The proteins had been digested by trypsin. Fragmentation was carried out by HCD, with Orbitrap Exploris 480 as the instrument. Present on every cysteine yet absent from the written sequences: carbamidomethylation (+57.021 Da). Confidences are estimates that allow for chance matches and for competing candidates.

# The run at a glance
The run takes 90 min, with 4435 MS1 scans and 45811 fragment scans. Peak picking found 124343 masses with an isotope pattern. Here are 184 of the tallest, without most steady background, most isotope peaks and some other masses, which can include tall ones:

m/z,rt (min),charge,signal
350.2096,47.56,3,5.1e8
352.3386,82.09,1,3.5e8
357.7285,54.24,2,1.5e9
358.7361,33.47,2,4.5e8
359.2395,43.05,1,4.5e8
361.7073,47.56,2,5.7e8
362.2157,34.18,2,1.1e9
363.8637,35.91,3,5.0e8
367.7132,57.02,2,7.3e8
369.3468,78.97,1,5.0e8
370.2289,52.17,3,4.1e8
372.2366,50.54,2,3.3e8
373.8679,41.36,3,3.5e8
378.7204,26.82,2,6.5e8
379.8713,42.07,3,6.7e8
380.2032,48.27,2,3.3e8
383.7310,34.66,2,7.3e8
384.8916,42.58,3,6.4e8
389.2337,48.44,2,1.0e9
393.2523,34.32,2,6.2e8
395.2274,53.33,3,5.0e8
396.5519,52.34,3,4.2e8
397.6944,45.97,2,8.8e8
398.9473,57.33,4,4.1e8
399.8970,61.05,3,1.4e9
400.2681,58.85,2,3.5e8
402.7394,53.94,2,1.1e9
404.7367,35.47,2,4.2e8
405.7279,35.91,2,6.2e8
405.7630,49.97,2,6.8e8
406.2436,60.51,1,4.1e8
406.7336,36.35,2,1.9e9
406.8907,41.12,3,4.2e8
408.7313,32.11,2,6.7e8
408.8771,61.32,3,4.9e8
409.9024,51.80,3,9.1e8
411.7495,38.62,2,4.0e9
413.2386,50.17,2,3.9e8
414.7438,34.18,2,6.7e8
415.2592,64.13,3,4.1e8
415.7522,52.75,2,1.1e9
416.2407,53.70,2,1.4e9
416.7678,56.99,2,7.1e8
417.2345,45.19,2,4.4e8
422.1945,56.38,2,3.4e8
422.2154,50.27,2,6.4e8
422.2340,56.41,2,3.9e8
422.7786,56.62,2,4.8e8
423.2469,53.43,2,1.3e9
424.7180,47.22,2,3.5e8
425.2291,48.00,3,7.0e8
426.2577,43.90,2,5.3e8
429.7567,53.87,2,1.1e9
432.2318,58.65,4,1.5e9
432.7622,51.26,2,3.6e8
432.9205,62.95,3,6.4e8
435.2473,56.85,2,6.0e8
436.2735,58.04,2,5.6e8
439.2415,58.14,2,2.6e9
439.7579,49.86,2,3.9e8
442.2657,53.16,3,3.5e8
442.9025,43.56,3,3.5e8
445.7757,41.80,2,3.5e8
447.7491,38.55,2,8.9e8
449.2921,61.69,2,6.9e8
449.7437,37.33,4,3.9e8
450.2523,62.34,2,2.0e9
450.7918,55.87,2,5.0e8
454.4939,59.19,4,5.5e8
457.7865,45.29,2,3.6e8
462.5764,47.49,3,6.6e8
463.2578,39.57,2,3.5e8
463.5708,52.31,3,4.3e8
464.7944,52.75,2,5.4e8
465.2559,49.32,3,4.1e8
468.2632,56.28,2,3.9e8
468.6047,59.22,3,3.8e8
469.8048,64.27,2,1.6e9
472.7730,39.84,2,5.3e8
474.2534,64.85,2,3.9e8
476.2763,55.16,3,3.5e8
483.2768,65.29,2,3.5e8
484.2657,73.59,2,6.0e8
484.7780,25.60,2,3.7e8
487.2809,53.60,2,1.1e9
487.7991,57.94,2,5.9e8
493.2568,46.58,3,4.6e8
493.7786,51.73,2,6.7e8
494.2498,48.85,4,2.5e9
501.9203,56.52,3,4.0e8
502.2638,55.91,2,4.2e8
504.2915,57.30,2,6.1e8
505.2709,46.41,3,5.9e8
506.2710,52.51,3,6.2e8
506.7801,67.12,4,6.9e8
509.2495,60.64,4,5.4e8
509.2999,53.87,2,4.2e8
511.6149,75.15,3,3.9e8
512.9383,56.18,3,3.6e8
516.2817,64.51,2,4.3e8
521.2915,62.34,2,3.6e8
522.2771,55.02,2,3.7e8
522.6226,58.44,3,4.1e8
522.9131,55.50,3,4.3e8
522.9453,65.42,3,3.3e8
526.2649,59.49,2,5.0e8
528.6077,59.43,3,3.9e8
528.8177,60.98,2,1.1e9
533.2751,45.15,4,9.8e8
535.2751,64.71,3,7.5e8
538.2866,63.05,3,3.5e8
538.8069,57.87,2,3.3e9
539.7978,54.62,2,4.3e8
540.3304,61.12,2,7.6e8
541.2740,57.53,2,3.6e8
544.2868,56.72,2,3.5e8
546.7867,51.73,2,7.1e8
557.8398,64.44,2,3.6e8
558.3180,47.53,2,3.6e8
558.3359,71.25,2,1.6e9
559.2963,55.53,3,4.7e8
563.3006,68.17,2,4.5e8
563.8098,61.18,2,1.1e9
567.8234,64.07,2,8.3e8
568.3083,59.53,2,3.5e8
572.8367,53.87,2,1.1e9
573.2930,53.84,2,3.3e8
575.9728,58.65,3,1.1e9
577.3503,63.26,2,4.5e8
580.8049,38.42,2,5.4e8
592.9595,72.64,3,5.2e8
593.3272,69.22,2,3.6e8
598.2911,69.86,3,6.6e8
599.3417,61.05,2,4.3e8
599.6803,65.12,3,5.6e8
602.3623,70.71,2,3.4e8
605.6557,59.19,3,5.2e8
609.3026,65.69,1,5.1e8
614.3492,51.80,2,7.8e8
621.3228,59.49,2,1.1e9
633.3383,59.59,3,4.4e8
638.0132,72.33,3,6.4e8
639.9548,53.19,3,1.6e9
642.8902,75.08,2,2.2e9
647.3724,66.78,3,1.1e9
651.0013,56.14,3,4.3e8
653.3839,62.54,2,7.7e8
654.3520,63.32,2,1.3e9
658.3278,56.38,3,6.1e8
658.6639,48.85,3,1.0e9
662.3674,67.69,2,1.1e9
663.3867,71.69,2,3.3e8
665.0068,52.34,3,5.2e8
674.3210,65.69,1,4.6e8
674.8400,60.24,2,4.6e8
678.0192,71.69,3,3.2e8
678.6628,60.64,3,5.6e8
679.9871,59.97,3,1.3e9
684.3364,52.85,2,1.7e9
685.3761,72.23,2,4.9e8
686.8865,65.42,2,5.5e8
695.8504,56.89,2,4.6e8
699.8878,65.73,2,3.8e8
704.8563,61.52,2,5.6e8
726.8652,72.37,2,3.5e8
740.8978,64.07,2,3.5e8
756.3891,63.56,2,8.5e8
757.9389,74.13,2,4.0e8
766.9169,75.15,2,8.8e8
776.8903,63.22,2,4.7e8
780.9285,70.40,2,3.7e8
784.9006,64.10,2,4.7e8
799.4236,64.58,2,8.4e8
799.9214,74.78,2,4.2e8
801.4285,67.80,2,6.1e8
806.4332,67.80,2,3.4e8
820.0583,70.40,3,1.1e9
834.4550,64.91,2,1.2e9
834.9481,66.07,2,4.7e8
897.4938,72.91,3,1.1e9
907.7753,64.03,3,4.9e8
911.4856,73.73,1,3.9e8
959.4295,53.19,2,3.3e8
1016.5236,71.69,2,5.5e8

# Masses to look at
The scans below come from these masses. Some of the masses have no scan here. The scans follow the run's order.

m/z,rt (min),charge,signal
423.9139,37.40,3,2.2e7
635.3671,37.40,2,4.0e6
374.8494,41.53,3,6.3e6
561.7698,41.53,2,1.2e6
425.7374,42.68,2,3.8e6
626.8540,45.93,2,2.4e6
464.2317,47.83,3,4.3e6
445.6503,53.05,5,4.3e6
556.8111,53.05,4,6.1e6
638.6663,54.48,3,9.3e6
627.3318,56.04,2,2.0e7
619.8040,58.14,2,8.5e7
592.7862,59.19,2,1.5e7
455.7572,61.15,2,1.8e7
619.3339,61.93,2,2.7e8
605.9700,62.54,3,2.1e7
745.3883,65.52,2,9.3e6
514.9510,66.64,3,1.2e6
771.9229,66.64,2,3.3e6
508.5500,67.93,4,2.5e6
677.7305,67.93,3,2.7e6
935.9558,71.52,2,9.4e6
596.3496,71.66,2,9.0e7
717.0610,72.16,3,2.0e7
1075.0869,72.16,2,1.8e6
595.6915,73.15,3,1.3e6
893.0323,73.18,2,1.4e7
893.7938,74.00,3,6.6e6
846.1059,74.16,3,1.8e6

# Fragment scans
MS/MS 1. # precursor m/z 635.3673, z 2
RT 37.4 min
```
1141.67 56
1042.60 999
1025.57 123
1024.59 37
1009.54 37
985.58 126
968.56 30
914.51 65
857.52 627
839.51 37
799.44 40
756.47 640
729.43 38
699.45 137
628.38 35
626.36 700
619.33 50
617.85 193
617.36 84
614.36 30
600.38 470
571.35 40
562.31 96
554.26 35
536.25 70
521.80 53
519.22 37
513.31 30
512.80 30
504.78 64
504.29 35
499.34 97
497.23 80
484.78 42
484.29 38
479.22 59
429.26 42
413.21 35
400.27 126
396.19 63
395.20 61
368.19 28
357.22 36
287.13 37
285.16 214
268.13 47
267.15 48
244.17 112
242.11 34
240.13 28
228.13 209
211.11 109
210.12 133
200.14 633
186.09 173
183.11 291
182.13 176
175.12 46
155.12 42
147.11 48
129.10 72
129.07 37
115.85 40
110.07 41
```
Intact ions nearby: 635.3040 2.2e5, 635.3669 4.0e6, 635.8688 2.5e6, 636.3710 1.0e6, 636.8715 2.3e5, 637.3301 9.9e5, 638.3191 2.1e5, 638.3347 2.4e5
Putative IDs:
1) QVGQTGVTVRPK (confident, 99%)
Peak labels: y1-H2O at 129.10, y1 at 147.11, int. GQ at 186.09, a2 at 200.14, b2-H2O at 210.12, b2-NH3 at 211.11, b2 at 228.13, y2 at 244.17, b3-H2O at 267.15, b3-NH3 at 268.13, b3 at 285.16, int. GQT at 287.13, int. TVR at 357.22, b4-H2O at 395.20, b4-NH3 at 396.19, y3 at 400.27, b4 at 413.21, y8++ at 429.26, y9-H2O++ at 484.29, y9-NH3++ at 484.78, b5-NH3 at 497.23, y4 at 499.34, b10-H2O++ at 504.78, y10-H2O++ at 512.80, y10++ at 521.80, b6-NH3 at 554.26, b11++ at 562.31, y5 at 600.38, precursor-H2O++ at 626.36, y6 at 699.45, y7 at 756.47, y8-H2O at 839.51, y8 at 857.52, y9-NH3 at 968.56, y9 at 985.58, b10-NH3 at 1009.54, y10-H2O at 1024.59, y10-NH3 at 1025.57, y10 at 1042.60, y11 at 1141.67

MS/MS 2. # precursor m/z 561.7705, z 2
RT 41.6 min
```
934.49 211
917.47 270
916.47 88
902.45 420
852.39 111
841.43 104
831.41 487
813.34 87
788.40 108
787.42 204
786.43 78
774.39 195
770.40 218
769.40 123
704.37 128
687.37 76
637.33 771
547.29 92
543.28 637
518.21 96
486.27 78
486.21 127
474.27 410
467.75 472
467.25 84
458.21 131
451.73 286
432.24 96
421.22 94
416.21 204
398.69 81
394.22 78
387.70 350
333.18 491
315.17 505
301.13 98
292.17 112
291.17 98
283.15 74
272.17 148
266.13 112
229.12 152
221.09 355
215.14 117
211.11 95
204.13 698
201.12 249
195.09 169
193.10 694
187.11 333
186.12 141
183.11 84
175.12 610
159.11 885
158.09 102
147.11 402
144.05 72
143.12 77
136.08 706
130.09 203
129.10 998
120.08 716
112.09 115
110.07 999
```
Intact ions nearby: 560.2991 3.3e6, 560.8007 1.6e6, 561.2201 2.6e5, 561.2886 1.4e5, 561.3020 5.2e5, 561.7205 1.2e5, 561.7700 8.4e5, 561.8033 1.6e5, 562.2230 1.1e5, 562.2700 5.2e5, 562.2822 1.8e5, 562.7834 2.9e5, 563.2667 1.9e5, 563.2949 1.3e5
Putative IDs:
1) GYAGHYGLER (confident, 99%)
Peak labels: H immonium at 110.07, R-NH3 immonium at 112.09, Y immonium at 136.08, y1-NH3 at 158.09, y1 at 175.12, a2 at 193.10, b2 at 221.09, int. AGH at 266.13, y6++ at 387.70, y7++ at 416.21, y8++ at 451.73, a5 at 458.21, y4 at 474.27, b5 at 486.21, y5 at 637.33, y6 at 774.39, y7 at 831.41, y8 at 902.45

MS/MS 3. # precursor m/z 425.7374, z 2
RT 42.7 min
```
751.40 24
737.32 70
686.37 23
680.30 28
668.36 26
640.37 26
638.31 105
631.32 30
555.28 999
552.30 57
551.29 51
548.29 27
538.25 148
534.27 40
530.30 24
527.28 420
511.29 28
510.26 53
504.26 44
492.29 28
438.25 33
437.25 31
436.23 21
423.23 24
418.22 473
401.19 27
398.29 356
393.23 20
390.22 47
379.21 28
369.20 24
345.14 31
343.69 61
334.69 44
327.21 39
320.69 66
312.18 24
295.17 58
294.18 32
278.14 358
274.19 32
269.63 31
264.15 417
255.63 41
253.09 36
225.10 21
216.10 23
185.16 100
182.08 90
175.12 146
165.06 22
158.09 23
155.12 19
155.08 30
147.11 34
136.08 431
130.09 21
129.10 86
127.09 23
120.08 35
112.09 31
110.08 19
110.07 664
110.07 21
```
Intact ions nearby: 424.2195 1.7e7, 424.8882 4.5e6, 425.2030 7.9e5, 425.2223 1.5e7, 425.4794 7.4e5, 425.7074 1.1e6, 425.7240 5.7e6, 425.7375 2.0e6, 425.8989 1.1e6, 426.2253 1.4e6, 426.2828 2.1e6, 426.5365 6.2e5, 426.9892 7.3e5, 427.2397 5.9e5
Putative IDs:
1) VISQEFK (probable, 90%)
Peak labels: F immonium at 120.08, y1-H2O at 129.10, y1-NH3 at 130.09, y1 at 147.11, a2 at 185.16, y2 at 294.18, y3 at 423.23, y4 at 551.29, y5 at 638.31, y6 at 751.40

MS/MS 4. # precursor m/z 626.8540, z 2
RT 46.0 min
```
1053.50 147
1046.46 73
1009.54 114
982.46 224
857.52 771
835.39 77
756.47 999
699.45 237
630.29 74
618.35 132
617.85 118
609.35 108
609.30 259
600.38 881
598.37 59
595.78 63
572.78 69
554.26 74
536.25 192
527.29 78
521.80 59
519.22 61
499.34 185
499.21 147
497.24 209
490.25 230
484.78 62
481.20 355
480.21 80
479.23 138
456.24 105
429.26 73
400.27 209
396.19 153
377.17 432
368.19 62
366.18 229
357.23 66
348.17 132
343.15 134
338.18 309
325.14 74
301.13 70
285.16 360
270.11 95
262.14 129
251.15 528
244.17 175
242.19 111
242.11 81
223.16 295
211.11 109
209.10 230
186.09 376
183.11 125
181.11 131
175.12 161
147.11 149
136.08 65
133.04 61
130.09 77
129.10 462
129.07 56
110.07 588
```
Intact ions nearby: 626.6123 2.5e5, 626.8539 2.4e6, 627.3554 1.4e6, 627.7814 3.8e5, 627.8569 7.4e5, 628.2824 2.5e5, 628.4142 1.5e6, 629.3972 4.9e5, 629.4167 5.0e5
Against scan 1, the neutral mass is about 17.03 Da lighter. Recurring here: that scan's y3, y4, y5, y6, y7, y8, y8++ and y10++. Moved by the same mass: scan 1's b2 to 211.11, b4 to 396.19.
Putative IDs:
1) (-17.03)-QVGQTGVTVRPK (confident, 99%)
Peak labels: y1-H2O at 129.10, y1-NH3 at 130.09, y1 at 147.11, a2 at 183.11, int. GQ at 186.09, b2 at 211.11, y2 at 244.17, int. VGQ at 285.16, int. TVR at 357.23, a4 at 368.19, b4 at 396.19, y3 at 400.27, y8++ at 429.26, b5-H2O at 479.23, b5-NH3 at 480.21, y9-NH3++ at 484.78, b5 at 497.24, y4 at 499.34, y10++ at 521.80, b6-H2O at 536.25, b6 at 554.26, y5 at 600.38, precursor-H2O++ at 617.85, precursor-NH3++ at 618.35, y6 at 699.45, y7 at 756.47, y8 at 857.52, b10 at 1009.54

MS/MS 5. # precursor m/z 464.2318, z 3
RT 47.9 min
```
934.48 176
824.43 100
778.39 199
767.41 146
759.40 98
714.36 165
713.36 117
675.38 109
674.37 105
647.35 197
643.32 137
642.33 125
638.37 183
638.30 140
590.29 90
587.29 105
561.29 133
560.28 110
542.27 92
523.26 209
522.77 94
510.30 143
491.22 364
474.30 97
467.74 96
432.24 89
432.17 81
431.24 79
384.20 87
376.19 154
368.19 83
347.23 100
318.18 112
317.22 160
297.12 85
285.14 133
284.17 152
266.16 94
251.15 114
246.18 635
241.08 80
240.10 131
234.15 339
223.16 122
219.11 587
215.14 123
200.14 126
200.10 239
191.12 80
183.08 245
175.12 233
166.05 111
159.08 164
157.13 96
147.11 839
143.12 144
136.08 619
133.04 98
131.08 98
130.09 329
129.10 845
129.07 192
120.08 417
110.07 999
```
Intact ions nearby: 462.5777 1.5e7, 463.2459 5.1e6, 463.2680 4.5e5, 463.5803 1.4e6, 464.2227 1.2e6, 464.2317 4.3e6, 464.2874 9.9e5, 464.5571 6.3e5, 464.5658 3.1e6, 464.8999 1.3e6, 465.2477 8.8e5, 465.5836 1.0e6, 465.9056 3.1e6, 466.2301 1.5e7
Putative IDs:
1) AQEQGVMHYISK (confident, 99%)
Peak labels: H immonium at 110.07, y1-H2O at 129.10, y1-NH3 at 130.09, Y immonium at 136.08, y1 at 147.11, b2-NH3 at 183.08, b2 at 200.10, y2 at 234.15, y3 at 347.23, int. MHY at 432.17, y8++ at 467.74, y4 at 510.30, y9-H2O++ at 522.77, y9-NH3++ at 523.26, y10-H2O++ at 587.29, y5 at 647.35, y6 at 778.39, y8 at 934.48

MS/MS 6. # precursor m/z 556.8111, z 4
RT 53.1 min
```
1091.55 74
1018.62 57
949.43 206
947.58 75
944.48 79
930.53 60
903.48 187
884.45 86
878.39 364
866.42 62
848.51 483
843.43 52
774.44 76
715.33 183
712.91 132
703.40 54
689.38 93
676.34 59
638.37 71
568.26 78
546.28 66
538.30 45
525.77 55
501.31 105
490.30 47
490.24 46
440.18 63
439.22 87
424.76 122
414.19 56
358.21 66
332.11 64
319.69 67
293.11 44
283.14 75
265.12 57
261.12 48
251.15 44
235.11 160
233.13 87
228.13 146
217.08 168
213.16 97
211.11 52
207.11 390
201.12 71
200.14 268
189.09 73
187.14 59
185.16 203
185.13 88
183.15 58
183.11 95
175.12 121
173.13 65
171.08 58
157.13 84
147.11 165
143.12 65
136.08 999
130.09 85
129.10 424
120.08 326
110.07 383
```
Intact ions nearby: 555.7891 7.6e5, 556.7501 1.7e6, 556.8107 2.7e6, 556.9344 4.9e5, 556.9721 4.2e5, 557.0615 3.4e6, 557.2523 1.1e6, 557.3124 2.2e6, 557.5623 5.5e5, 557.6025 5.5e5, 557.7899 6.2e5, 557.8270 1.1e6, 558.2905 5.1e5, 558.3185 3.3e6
Putative IDs:
1) LNTDDIKPTAHAVPLHNVLR (probable, 90%)
Peak labels: H immonium at 110.07, y1 at 175.12, a2 at 200.14, b2-NH3 at 211.11, b2 at 228.13, y5++ at 319.69, int. TDD at 332.11, y7++ at 424.76, y4 at 501.31, y5 at 638.37, y13++ at 712.91, y7 at 848.51, y8 at 947.58, y9 at 1018.62
Probably co-isolated: TDTPYFTDTHLTTR, 3+, precursor 556.93. Ions: b2 at 217.08, y4 at 490.30, y7 at 843.43, y8 at 944.48, y9 at 1091.55

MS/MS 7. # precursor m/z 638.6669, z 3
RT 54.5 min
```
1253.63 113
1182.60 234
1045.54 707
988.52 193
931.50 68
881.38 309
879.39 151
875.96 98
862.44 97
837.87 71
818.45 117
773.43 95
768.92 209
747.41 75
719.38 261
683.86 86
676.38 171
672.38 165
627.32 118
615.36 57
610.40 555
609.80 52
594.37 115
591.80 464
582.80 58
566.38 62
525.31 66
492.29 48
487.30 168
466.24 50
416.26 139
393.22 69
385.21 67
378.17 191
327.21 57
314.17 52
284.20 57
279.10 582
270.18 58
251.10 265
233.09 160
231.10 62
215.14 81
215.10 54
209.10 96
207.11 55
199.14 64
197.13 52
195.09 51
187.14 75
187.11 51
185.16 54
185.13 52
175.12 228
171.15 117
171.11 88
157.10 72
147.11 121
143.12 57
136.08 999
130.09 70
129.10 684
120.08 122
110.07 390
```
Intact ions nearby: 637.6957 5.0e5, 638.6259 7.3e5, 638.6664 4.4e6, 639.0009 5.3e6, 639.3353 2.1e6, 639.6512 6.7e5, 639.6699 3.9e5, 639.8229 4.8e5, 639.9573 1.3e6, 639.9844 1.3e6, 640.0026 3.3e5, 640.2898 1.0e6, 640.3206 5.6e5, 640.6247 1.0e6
Putative IDs:
1) YDVVALAHGGGTTGQAGALR (confident, 99%)
Peak labels: H immonium at 110.07, Y immonium at 136.08, int. VA-CO at 143.12, int. VA at 171.11, int. VV-CO at 171.15, y1 at 175.12, int. AL at 185.13, int. DV-CO at 187.11, int. HG at 195.09, int. VV at 199.14, int. AH at 209.10, int. DV at 215.10, a2 at 251.10, int. VVA at 270.18, b2 at 279.10, int. VAL at 284.20, int. DVV at 314.17, b3 at 378.17, int. DVVA at 385.21, int. ALAH at 393.22, y4 at 416.26, y5 at 487.30, y13-H2O++ at 582.80, y13++ at 591.80, y6 at 615.36, y14++ at 627.32, y7 at 672.38, y15++ at 683.86, y16++ at 719.38, y17++ at 768.92, y8 at 773.43, y18++ at 818.45, y19++ at 875.96, y10 at 931.50, y11 at 988.52, y12 at 1045.54, y13 at 1182.60, y14 at 1253.63

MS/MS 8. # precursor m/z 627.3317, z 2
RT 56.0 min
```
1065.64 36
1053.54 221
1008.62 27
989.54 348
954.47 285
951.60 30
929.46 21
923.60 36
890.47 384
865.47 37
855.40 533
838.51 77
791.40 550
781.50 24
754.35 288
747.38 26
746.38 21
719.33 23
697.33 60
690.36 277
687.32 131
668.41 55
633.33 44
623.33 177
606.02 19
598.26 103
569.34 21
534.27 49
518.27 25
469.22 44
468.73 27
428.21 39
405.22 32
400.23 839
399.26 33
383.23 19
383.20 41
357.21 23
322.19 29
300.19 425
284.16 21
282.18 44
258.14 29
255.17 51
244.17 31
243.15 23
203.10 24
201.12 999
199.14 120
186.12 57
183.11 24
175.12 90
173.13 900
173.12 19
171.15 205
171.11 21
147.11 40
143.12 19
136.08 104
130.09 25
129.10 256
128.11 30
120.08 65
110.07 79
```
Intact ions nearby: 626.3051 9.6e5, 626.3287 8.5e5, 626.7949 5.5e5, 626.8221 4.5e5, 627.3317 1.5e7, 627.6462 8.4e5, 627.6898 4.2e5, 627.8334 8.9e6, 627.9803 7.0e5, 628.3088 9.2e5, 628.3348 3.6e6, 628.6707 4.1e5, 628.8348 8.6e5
Putative IDs:
1) TVVVTGVEM(+15.99)FR (confident, 99%)
Peak labels: F immonium at 120.08, int. VV-CO at 171.15, a2 at 173.13, y1 at 175.12, b2-H2O at 183.11, int. VV at 199.14, b2 at 201.12, int. VTG at 258.14, b3-H2O at 282.18, b3 at 300.19, y2 at 322.19, int. VVTG at 357.21, b4 at 399.26, y3-CH4SO at 405.22, y7++ at 428.21, y8-H2O++ at 468.73, y3 at 469.22, y9-H2O++ at 518.27, y4-CH4SO at 534.27, y4 at 598.26, y5-CH4SO at 633.33, y6-CH4SO at 690.36, y5 at 697.33, y6 at 754.35, y7-CH4SO at 791.40, y7 at 855.40, y8-CH4SO at 890.47, y8 at 954.47, y9-CH4SO at 989.54, y9 at 1053.54

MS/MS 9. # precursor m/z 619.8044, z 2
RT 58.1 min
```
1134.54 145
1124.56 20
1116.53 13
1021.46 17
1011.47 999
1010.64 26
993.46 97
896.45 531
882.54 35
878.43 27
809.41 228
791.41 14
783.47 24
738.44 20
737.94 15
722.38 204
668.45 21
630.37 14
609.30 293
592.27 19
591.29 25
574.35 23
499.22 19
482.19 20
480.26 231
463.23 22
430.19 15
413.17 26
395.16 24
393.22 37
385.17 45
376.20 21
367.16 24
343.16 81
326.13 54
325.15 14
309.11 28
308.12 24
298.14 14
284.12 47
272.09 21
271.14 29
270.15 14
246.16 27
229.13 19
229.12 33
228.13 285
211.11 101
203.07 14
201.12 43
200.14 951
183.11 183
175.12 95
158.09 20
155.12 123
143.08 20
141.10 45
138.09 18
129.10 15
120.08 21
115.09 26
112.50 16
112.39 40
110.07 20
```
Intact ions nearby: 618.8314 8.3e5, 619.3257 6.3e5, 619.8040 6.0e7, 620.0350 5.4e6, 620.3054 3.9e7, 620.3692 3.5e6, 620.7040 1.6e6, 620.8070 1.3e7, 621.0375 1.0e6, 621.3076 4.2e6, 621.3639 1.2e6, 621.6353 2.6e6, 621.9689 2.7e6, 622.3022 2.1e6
Putative IDs:
1) NLDSSIESFAR (confident, 99%)
Peak labels: F immonium at 120.08, y1-NH3 at 158.09, y1 at 175.12, int. SI-H2O at 183.11, a2 at 200.14, int. SI at 201.12, int. DS at 203.07, b2-NH3 at 211.11, b2 at 228.13, int. LD at 229.12, y2-NH3 at 229.13, y2 at 246.16, b3-H2O at 325.15, b3-NH3 at 326.13, b3 at 343.16, y3-NH3 at 376.20, y3 at 393.22, b4-NH3 at 413.17, b4 at 430.19, y4-NH3 at 463.23, y4 at 480.26, b5-H2O at 499.22, y5-H2O at 591.29, y5-NH3 at 592.27, y5 at 609.30, y6 at 722.38, y7-H2O at 791.41, y7 at 809.41, y8-H2O at 878.43, y8 at 896.45, y9 at 1011.47, y10 at 1124.56

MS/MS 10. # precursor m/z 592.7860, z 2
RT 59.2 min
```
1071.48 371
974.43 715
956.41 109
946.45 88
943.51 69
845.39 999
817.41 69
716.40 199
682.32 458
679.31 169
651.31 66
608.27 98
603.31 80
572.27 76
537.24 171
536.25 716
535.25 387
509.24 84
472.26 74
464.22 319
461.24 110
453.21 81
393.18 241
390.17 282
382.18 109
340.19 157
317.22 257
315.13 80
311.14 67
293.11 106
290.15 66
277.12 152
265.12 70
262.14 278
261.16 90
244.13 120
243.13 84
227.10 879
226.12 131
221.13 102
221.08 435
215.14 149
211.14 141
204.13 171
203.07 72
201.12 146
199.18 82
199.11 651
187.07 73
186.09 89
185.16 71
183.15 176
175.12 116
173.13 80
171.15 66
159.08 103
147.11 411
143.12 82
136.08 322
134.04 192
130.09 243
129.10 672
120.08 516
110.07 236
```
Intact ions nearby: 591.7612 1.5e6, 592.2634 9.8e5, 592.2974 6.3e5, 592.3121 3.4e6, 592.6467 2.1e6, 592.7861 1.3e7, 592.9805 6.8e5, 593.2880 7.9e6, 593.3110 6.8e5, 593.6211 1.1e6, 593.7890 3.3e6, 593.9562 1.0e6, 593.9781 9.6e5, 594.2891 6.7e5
Putative IDs:
1) IPEYFAAMDK (confident, 99%)
Peak labels: F immonium at 120.08, y1-H2O at 129.10, y1-NH3 at 130.09, Y immonium at 136.08, y1 at 147.11, a2 at 183.15, int. PE-CO at 199.11, b2 at 211.14, int. PE at 227.10, y2-H2O at 244.13, y2 at 262.14, int. EY-CO at 265.12, int. FAA at 290.15, int. EY at 293.11, int. YF at 311.14, b3 at 340.19, int. YFA at 382.18, int. PEY at 390.17, y3 at 393.18, int. YFAA at 453.21, y4 at 464.22, y5 at 535.25, y9++ at 536.25, int. PEYFA at 608.27, int. PEYFAA at 679.31, y6 at 682.32, y7 at 845.39, y8-H2O at 956.41, y8 at 974.43, y9 at 1071.48

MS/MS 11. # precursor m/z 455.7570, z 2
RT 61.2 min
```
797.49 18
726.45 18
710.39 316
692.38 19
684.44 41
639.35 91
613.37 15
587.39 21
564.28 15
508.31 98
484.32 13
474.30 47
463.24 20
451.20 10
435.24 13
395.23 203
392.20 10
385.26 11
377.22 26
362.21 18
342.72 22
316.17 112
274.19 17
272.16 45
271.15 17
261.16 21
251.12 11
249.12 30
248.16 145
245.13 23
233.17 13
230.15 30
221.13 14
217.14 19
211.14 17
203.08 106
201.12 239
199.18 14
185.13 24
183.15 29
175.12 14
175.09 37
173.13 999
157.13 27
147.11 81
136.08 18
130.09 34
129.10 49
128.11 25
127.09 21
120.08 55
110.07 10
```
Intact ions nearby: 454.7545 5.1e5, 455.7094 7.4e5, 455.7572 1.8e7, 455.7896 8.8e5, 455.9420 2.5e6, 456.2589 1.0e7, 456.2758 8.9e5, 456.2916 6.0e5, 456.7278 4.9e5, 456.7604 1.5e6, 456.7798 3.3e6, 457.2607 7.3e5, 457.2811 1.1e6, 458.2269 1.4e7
Putative IDs:
1) SLAMIFTK (confident, 99%)
Peak labels: F immonium at 120.08, y1-H2O at 129.10, y1-NH3 at 130.09, y1 at 147.11, int. LA-CO at 157.13, a2 at 173.13, int. AM-CO at 175.09, int. LA at 185.13, b2 at 201.12, int. AM at 203.08, int. MI-CO at 217.14, int. FT-CO at 221.13, y2-H2O at 230.15, int. IF-CO at 233.17, int. MI at 245.13, y2 at 248.16, int. FT at 249.12, int. IF at 261.16, b3 at 272.16, int. LAM at 316.17, int. IFT at 362.21, y3-H2O at 377.22, int. MIF at 392.20, y3 at 395.23, int. AMIF at 463.24, y4 at 508.31, y5 at 639.35, y6-H2O at 692.38, y6 at 710.39

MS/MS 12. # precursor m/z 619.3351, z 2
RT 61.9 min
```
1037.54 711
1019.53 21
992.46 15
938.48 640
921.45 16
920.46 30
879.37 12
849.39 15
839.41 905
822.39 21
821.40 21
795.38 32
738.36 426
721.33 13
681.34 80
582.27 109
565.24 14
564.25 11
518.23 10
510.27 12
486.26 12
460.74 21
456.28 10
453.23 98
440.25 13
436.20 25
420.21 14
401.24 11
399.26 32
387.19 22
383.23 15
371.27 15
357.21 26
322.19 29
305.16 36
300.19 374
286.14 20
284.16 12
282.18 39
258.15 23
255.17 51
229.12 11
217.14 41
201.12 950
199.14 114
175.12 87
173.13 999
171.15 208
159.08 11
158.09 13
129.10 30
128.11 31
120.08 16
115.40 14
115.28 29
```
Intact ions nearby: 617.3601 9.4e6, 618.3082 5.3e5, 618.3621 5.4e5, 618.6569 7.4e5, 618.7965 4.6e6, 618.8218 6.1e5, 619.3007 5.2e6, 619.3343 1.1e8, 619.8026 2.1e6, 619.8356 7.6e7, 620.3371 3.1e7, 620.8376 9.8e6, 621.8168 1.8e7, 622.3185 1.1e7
Relative to scan 8, this peptide measures about 15.99 Da lighter. Recurring here: scan 8's b2, b3, b4, y1 and y2. Shifted by that mass: scan 8's y3 to 453.23, y4 to 582.27, y5 to 681.34, y6 to 738.36, y7 to 839.41.
Putative IDs:
1) TVVVTGVEMFR (confident, 99%)
Peak labels: F immonium at 120.08, y1-NH3 at 158.09, int. TG at 159.08, int. VV-CO at 171.15, a2 at 173.13, y1 at 175.12, int. VV at 199.14, b2 at 201.12, int. VE at 229.12, int. VTG at 258.15, b3-H2O at 282.18, int. GVE at 286.14, b3 at 300.19, y2-NH3 at 305.16, y2 at 322.19, int. VVTG at 357.21, a4 at 371.27, int. TGVE at 387.19, b4 at 399.26, y7++ at 420.21, y3-NH3 at 436.20, y3 at 453.23, y8-H2O++ at 460.74, y9-H2O++ at 510.27, y4-H2O at 564.25, y4-NH3 at 565.24, y4 at 582.27, y5 at 681.34, y6-NH3 at 721.33, y6 at 738.36, y7-H2O at 821.40, y7-NH3 at 822.39, y7 at 839.41, y8-H2O at 920.46, y8-NH3 at 921.45, y8 at 938.48, y9-H2O at 1019.53, y9 at 1037.54

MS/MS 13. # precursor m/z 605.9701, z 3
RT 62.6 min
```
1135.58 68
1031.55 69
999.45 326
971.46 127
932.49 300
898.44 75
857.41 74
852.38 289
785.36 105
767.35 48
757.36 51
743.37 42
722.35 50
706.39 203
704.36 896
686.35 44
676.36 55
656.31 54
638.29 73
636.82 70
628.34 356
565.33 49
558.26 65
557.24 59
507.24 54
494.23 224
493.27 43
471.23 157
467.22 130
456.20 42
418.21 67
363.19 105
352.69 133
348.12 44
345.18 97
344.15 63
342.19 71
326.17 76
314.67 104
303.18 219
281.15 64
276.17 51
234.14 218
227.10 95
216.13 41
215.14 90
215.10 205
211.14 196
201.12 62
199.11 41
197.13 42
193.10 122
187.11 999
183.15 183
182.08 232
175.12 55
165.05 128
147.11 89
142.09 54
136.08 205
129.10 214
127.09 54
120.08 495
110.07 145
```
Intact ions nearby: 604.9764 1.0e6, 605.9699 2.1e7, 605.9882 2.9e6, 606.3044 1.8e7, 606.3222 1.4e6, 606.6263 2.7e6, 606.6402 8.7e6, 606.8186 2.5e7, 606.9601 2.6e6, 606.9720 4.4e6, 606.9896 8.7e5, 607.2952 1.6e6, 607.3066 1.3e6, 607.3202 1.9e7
Putative IDs:
1) DVEVTHGNFIPLMESK (confident, 99%)
Peak labels: H immonium at 110.07, F immonium at 120.08, y1-H2O at 129.10, y1 at 147.11, int. IP-CO at 183.15, a2 at 187.11, int. VT at 201.12, int. IP at 211.14, b2 at 215.10, y2-H2O at 216.13, y2 at 234.14, int. PLM at 342.19, b3 at 344.15, y3-H2O at 345.18, int. MES at 348.12, y6++ at 352.69, y3 at 363.19, int. HGNF at 456.20, int. EVTH at 467.22, int. PLME at 471.23, y4 at 494.23, int. PLMES at 558.26, y11++ at 636.82, y6-H2O at 686.35, y6 at 704.36, b8 at 852.38, a9 at 971.46, b9 at 999.45, y10 at 1135.58

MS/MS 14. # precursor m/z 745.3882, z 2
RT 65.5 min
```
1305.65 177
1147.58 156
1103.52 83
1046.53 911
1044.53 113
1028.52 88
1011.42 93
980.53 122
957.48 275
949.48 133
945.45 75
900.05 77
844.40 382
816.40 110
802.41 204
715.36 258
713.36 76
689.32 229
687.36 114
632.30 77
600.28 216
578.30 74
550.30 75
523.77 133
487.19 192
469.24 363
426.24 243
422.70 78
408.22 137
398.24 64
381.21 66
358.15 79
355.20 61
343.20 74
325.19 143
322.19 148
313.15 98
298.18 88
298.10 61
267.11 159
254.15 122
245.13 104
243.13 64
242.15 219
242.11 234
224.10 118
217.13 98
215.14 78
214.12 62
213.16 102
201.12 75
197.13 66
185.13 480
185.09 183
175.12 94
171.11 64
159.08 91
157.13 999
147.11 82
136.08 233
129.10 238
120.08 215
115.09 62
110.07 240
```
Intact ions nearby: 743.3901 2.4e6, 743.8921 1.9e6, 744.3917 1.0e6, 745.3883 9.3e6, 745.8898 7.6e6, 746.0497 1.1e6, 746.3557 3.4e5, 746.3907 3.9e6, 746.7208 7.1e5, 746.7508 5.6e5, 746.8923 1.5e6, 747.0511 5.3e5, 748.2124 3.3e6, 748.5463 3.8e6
Putative IDs:
1) ALGTTPFLGYHELA (confident, 99%)
Peak labels: H immonium at 110.07, F immonium at 120.08, Y immonium at 136.08, a2 at 157.13, int. GT at 159.08, int. LG at 171.11, b2 at 185.13, int. EL-CO at 215.14, int. PF-CO at 217.13, b3 at 242.15, int. EL at 243.13, int. PF at 245.13, int. HE at 267.11, b4-H2O at 325.19, b4 at 343.20, int. GYH at 358.15, b5-H2O at 426.24, y4 at 469.24, int. GYHE at 487.19, y9++ at 523.77, int. PFLGY at 578.30, y5 at 632.30, y6 at 689.32, int. PFLGYH at 715.36, y7 at 802.41, y8 at 949.48, y9-H2O at 1028.52, y9 at 1046.53, y10 at 1147.58, y12 at 1305.65

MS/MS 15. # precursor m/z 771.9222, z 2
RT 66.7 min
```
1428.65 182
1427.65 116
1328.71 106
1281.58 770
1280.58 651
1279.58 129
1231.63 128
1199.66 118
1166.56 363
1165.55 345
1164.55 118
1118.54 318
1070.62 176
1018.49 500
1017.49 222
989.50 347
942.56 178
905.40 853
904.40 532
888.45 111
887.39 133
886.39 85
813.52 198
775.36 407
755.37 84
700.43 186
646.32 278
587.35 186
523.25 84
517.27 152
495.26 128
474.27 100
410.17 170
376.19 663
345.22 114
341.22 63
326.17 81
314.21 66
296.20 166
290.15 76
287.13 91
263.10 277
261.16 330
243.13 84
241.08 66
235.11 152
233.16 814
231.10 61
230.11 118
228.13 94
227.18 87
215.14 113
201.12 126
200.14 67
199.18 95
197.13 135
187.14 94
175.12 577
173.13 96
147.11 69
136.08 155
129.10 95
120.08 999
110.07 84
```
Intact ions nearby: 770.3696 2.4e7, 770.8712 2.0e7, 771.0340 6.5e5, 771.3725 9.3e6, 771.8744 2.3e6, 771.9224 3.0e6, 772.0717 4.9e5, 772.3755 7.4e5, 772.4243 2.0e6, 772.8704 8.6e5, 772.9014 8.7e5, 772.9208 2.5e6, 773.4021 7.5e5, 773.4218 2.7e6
Putative IDs:
1) LTEEQELLLEGLR (confident, 99%)
Peak labels: y1 at 175.12, a2 at 187.14, b2-H2O at 197.13, b2 at 215.14, b3-H2O at 326.17, y3 at 345.22, y4 at 474.27, y5 at 587.35, y6 at 700.43, y7 at 813.52, y8 at 942.56, y9 at 1070.62, y10 at 1199.66, y11 at 1328.71
Probably co-isolated: IFDFIEEENIDR, 2+, precursor 770.37. Ions: b2 at 261.16, y2 at 290.15, b3 at 376.19, y4 at 517.27, b4 at 523.25, y6 at 775.36, y7 at 904.40, y8 at 1017.49, y9 at 1164.55, y10 at 1279.58

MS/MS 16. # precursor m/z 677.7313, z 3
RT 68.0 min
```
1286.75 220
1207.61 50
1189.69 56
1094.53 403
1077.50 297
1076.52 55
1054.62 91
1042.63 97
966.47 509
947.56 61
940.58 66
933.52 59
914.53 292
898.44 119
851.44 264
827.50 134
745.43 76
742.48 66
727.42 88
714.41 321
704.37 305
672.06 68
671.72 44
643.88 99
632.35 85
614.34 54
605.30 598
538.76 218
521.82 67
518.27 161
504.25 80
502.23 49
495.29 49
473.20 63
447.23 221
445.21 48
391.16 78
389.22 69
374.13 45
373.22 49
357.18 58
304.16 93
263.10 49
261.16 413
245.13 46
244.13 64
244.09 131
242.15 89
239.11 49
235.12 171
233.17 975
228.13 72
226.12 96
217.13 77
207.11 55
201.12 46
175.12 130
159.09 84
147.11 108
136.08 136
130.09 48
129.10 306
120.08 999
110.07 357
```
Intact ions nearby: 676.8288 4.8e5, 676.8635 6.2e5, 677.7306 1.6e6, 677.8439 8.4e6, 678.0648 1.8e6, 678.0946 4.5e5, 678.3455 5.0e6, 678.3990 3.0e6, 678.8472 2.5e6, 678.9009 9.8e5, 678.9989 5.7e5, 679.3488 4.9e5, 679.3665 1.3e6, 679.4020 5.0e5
Putative IDs:
1) HPGAVGILPFKGDELLLVR (confident, 99%)
Peak labels: H immonium at 110.07, F immonium at 120.08, y1 at 175.12, int. PGA at 226.12, int. GAV at 228.13, b2 at 235.12, b8++ at 373.22, int. PGAVGI at 495.29, y9++ at 521.82, b7-H2O at 614.34, b7 at 632.35, y11++ at 643.88, precursor-H2O+++ at 671.72, precursor-NH3+++ at 672.06, b8-H2O at 727.42, y6 at 742.48, b8 at 745.43, y8 at 914.53, y18++ at 947.56, y9 at 1042.63, y10 at 1189.69, y11 at 1286.75
Probably co-isolated: FLQDFVSAWNK, 2+, precursor 677.84. Ions: y1 at 147.11, b2 at 261.16, b3 at 389.22, y3 at 447.23, b4 at 504.25, y4 at 518.27, y5 at 605.30, y6 at 704.37, y7 at 851.44, y8 at 966.47, b9 at 1094.53, y10 at 1207.61

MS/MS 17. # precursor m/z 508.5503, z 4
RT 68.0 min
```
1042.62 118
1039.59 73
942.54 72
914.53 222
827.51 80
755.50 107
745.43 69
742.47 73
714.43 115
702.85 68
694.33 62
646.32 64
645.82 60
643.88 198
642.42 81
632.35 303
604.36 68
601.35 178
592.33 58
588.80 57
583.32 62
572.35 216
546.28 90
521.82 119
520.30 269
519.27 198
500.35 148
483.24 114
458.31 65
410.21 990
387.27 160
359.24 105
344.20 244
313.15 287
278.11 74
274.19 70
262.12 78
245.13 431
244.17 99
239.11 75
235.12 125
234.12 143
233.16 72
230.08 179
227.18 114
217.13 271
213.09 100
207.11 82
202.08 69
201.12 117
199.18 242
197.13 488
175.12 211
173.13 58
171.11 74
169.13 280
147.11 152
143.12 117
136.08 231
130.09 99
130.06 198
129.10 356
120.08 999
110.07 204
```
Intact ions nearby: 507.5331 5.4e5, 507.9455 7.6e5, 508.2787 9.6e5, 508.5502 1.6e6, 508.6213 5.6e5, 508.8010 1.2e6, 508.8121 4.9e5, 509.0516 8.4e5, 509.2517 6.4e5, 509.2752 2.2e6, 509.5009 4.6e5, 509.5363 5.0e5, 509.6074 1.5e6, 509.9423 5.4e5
Same neutral mass as scan 16, in a different charge state and at about the same time. The peaks in common include scan 16's b2, b7, b8, y1, y8, y9, y9++ and y11++.
Putative IDs:
1) HPGAVGILPFKGDELLLVR (confident, 99%)
Peak labels: H immonium at 110.07, F immonium at 120.08, y1 at 175.12, b2 at 235.12, y2 at 274.19, y3 at 387.27, y4 at 500.35, b6 at 519.27, y9++ at 521.82, a7 at 604.36, b7 at 632.35, y11++ at 643.88, b8 at 745.43, y8 at 914.53, y9 at 1042.62

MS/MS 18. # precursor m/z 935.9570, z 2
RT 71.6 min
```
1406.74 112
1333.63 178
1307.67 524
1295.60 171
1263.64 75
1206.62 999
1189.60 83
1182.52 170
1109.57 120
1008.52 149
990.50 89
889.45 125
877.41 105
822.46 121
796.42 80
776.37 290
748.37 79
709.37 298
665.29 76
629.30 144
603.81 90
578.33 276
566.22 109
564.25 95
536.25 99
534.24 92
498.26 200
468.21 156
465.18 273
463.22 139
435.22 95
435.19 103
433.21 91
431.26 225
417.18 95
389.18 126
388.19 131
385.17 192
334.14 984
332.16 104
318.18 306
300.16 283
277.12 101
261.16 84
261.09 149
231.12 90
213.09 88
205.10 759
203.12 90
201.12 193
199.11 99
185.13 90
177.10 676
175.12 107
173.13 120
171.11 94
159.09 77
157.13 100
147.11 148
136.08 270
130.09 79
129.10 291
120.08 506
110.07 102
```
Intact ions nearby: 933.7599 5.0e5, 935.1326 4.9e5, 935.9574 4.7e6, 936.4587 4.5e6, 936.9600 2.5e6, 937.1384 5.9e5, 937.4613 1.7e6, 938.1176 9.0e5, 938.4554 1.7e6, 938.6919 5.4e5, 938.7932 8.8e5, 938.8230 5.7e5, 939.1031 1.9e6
Putative IDs:
1) GFEMVTPTGEIMFIGNK (confident, 99%)
Peak labels: F immonium at 120.08, y1-H2O at 129.10, y1-NH3 at 130.09, y1 at 147.11, int. IG at 171.11, int. VT-CO at 173.13, a2 at 177.10, int. TP at 199.11, int. VT at 201.12, int. MV-CO at 203.12, b2 at 205.10, int. MV at 231.12, int. EM at 261.09, y2 at 261.16, int. FE at 277.12, int. TPT at 300.16, y3 at 318.18, int. MVT at 332.16, b3 at 334.14, int. PTGE at 385.17, y4 at 431.26, b4 at 465.18, int. PTGEI at 498.26, a5 at 536.25, b5 at 564.25, y5 at 578.33, y11++ at 603.81, int. PTGEIM at 629.30, b6 at 665.29, y6 at 709.37, y7 at 822.46, y9-H2O at 990.50, y9 at 1008.52, y10 at 1109.57, y11-NH3 at 1189.60, y11 at 1206.62, y12 at 1307.67, y13 at 1406.74

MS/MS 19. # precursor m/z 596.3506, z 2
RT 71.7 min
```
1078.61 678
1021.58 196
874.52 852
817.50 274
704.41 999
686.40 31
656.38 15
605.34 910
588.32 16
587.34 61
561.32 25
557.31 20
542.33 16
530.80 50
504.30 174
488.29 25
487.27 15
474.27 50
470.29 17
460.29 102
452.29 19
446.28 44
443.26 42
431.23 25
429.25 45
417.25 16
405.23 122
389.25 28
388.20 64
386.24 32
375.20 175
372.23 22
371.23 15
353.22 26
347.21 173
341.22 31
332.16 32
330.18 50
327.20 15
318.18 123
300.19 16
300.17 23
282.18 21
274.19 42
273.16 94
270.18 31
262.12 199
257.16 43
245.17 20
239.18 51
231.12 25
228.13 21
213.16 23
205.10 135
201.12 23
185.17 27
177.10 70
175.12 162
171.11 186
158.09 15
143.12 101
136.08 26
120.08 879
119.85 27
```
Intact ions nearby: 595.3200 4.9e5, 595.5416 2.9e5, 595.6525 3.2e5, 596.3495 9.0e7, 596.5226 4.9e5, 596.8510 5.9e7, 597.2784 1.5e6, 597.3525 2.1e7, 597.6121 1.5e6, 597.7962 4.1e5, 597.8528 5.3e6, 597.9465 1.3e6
Putative IDs:
1) IGFGLVTVMVR (confident, 99%)
Peak labels: F immonium at 120.08, a2 at 143.12, y1-NH3 at 158.09, b2 at 171.11, y1 at 175.12, int. GF-CO at 177.10, int. LV-CO at 185.17, int. VT at 201.12, int. GF at 205.10, int. LV at 213.16, int. VM at 231.12, y2-NH3 at 257.16, int. GFG at 262.12, int. GLV at 270.18, y2 at 274.19, int. VTV-H2O at 282.18, b3-H2O at 300.17, int. VTV at 300.19, b3 at 318.18, int. TVM at 332.16, a4 at 347.21, int. GLVT at 371.23, b4 at 375.20, y3-NH3 at 388.20, y3 at 405.23, int. FGLV at 417.25, y8-NH3++ at 429.25, int. VTVM at 431.23, a5 at 460.29, y4-NH3 at 487.27, b5 at 488.29, y4 at 504.30, y10-H2O++ at 530.80, precursor-H2O++ at 587.34, y5-NH3 at 588.32, y5 at 605.34, y6-H2O at 686.40, y6 at 704.41, y7 at 817.50, y8 at 874.52, y9 at 1021.58, y10 at 1078.61

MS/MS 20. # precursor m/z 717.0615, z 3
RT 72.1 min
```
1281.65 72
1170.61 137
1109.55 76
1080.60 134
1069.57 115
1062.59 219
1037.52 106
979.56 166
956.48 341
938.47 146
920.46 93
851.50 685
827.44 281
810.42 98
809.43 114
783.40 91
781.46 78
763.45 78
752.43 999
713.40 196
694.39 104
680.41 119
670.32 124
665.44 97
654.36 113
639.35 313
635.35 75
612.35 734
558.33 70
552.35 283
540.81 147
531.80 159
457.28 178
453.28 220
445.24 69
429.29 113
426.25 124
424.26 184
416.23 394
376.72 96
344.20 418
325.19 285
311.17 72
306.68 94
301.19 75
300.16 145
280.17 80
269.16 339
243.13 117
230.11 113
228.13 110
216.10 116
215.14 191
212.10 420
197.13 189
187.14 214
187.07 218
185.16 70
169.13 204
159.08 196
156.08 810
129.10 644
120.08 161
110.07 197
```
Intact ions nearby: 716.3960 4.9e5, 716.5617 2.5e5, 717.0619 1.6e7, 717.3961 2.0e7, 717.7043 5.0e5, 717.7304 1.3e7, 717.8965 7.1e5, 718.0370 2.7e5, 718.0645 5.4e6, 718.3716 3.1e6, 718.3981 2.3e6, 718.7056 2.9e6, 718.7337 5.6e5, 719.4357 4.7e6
Putative IDs:
1) DAIKPNLVQTLENTPVFIH (confident, 99%)
Peak labels: H immonium at 110.07, F immonium at 120.08, y1 at 156.08, a2 at 159.08, int. PV-CO at 169.13, b2 at 187.07, int. TL-CO at 187.14, int. PV at 197.13, int. PN at 212.10, int. TL at 215.14, int. NT at 216.10, int. NL at 228.13, int. QT at 230.11, int. LE at 243.13, y2 at 269.16, b3 at 300.16, y5++ at 306.68, b6-H2O++ at 311.17, int. PNL at 325.19, int. PVF at 344.20, b7++ at 376.72, y3 at 416.23, int. PNLV at 424.26, b8++ at 426.25, int. TPVF at 445.24, int. IKPN at 453.28, int. PVFI at 457.28, b10-H2O++ at 531.80, b10++ at 540.81, y5 at 612.35, b6 at 639.35, y6 at 713.40, b7 at 752.43, y7-H2O at 809.43, y7-NH3 at 810.42, y7 at 827.44, b8 at 851.50, y8-H2O at 938.47, y8 at 956.48, b9 at 979.56, b10-H2O at 1062.59, y9 at 1069.57, b10 at 1080.60, y10 at 1170.61, y11-NH3 at 1281.65

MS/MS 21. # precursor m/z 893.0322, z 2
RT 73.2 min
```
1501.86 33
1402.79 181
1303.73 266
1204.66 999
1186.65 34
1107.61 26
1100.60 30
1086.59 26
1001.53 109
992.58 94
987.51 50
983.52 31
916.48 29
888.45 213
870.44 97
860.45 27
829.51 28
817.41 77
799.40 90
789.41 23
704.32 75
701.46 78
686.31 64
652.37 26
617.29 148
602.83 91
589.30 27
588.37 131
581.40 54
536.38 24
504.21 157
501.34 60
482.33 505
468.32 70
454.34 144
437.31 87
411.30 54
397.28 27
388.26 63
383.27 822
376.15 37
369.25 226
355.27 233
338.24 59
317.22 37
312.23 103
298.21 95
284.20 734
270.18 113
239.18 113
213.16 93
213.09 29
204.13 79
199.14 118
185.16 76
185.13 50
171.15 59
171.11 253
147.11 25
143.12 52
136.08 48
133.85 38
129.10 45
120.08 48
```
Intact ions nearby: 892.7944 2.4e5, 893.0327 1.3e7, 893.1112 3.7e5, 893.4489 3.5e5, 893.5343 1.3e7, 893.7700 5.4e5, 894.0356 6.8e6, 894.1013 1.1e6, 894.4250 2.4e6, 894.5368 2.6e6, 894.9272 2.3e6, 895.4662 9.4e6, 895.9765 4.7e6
Putative IDs:
1) VALVVVPDYQLSLAIGK (confident, 99%)
Peak labels: y1-H2O at 129.10, Y immonium at 136.08, a2 at 143.12, y1 at 147.11, b2 at 171.11, int. VV-CO at 171.15, int. AL at 185.13, int. LV-CO at 185.16, int. VV at 199.14, y2 at 204.13, int. PD at 213.09, int. LV at 213.16, b3 at 284.20, int. VVV at 298.21, int. LVV at 312.23, y3 at 317.22, a4 at 355.27, int. PDY at 376.15, b4 at 383.27, y4 at 388.26, int. LVVV at 411.30, a5 at 454.34, b5 at 482.33, y5 at 501.34, int. PDYQ at 504.21, b6 at 581.40, y6 at 588.37, y11++ at 602.83, int. PDYQL at 617.29, y12++ at 652.37, y7 at 701.46, int. PDYQLS at 704.32, y8 at 829.51, y9 at 992.58, y10 at 1107.61, y11-H2O at 1186.65, y11 at 1204.66, y12 at 1303.73, y13 at 1402.79, y14 at 1501.86

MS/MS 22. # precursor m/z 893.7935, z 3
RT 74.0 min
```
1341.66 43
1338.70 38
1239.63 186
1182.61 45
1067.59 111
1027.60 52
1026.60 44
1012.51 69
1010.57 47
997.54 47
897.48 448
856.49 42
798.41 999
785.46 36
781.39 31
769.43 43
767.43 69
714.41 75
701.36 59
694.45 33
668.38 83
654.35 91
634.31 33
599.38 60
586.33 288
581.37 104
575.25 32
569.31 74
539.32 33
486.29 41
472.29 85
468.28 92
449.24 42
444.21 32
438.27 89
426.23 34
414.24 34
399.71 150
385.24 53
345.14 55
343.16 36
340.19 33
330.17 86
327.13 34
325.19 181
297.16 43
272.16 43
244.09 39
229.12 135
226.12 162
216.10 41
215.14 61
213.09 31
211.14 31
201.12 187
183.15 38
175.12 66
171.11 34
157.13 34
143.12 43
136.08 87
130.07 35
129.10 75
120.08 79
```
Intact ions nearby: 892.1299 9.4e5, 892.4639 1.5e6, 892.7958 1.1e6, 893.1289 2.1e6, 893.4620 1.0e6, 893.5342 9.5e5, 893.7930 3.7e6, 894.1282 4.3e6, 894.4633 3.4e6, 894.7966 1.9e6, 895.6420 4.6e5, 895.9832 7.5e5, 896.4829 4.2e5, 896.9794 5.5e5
Putative IDs:
1) DITPQVIMVTNEVGDGIVPDNPLSR (confident, 99%)
Peak labels: int. GI-CO at 143.12, int. GI at 171.11, y1 at 175.12, int. PL-CO at 183.15, a2 at 201.12, int. PL at 211.14, int. PD at 213.09, int. IT at 215.14, int. TN at 216.10, int. PQ at 226.12, b2 at 229.12, int. NE at 244.09, int. PQV at 325.19, int. PDN at 327.13, b3 at 330.17, int. NEV at 343.16, int. TNE at 345.14, y7++ at 399.71, int. TPQV at 426.23, int. PQVI at 438.27, int. VTNE at 444.21, y8++ at 449.24, y4 at 472.29, int. PQVIM at 569.31, y5 at 586.33, b6 at 654.35, int. PQVIMV at 668.38, y6 at 701.36, b7 at 767.43, y7-NH3 at 781.39, y7 at 798.41, y8 at 897.48, b9 at 997.54, y9 at 1010.57, y10 at 1067.59, y11 at 1182.61, y12 at 1239.63, y13 at 1338.70, b12 at 1341.66

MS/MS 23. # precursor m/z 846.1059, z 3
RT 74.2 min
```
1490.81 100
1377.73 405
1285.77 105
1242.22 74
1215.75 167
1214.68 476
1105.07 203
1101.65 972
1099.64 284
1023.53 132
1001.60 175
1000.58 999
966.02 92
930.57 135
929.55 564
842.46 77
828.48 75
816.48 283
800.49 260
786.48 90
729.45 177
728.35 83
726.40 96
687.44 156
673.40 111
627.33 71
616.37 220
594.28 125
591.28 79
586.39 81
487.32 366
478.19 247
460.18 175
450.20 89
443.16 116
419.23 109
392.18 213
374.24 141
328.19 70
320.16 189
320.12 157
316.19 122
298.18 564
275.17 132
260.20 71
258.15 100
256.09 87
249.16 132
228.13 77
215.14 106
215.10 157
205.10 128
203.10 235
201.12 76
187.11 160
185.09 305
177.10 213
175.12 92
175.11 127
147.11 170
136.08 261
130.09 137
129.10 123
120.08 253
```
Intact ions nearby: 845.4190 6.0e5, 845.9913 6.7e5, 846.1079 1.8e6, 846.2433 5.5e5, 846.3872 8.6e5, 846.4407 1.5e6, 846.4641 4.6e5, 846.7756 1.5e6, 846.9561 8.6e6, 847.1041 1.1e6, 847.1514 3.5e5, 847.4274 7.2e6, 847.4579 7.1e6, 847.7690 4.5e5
Putative IDs:
1) DVIYDEFINRENEIITGLVQR (probable, 90%)
Peak labels: F immonium at 120.08, Y immonium at 136.08, y1 at 175.12, a2 at 187.11, b2 at 215.10, b3 at 328.19, y6 at 673.40, y7 at 786.48, y16++ at 966.02, y17++ at 1023.53, y18++ at 1105.07

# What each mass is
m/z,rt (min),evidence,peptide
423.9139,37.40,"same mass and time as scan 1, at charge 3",QVGQTGVTVRPK
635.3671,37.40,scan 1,QVGQTGVTVRPK
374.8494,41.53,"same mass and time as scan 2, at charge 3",GYAGHYGLER
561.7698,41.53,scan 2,GYAGHYGLER
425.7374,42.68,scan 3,VISQEFK
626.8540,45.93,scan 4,(-17.03)-QVGQTGVTVRPK
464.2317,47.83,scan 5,AQEQGVMHYISK
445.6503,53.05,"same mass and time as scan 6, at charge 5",LNTDDIKPTAHAVPLHNVLR
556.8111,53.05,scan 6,LNTDDIKPTAHAVPLHNVLR
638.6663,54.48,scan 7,YDVVALAHGGGTTGQAGALR
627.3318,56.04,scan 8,TVVVTGVEM(+15.99)FR
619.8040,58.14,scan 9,NLDSSIESFAR
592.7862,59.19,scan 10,IPEYFAAMDK
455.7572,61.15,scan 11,SLAMIFTK
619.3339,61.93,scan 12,TVVVTGVEMFR
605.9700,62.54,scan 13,DVEVTHGNFIPLMESK
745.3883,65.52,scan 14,ALGTTPFLGYHELA
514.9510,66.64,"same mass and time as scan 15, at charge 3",LTEEQELLLEGLR
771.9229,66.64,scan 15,LTEEQELLLEGLR
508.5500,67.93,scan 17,HPGAVGILPFKGDELLLVR
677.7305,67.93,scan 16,HPGAVGILPFKGDELLLVR
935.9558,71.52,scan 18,GFEMVTPTGEIMFIGNK
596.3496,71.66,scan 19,IGFGLVTVMVR
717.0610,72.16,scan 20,DAIKPNLVQTLENTPVFIH
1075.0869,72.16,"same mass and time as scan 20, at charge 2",DAIKPNLVQTLENTPVFIH
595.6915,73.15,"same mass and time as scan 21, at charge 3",VALVVVPDYQLSLAIGK
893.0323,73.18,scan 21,VALVVVPDYQLSLAIGK
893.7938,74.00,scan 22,DITPQVIMVTNEVGDGIVPDNPLSR
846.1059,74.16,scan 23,DVIYDEFINRENEIITGLVQR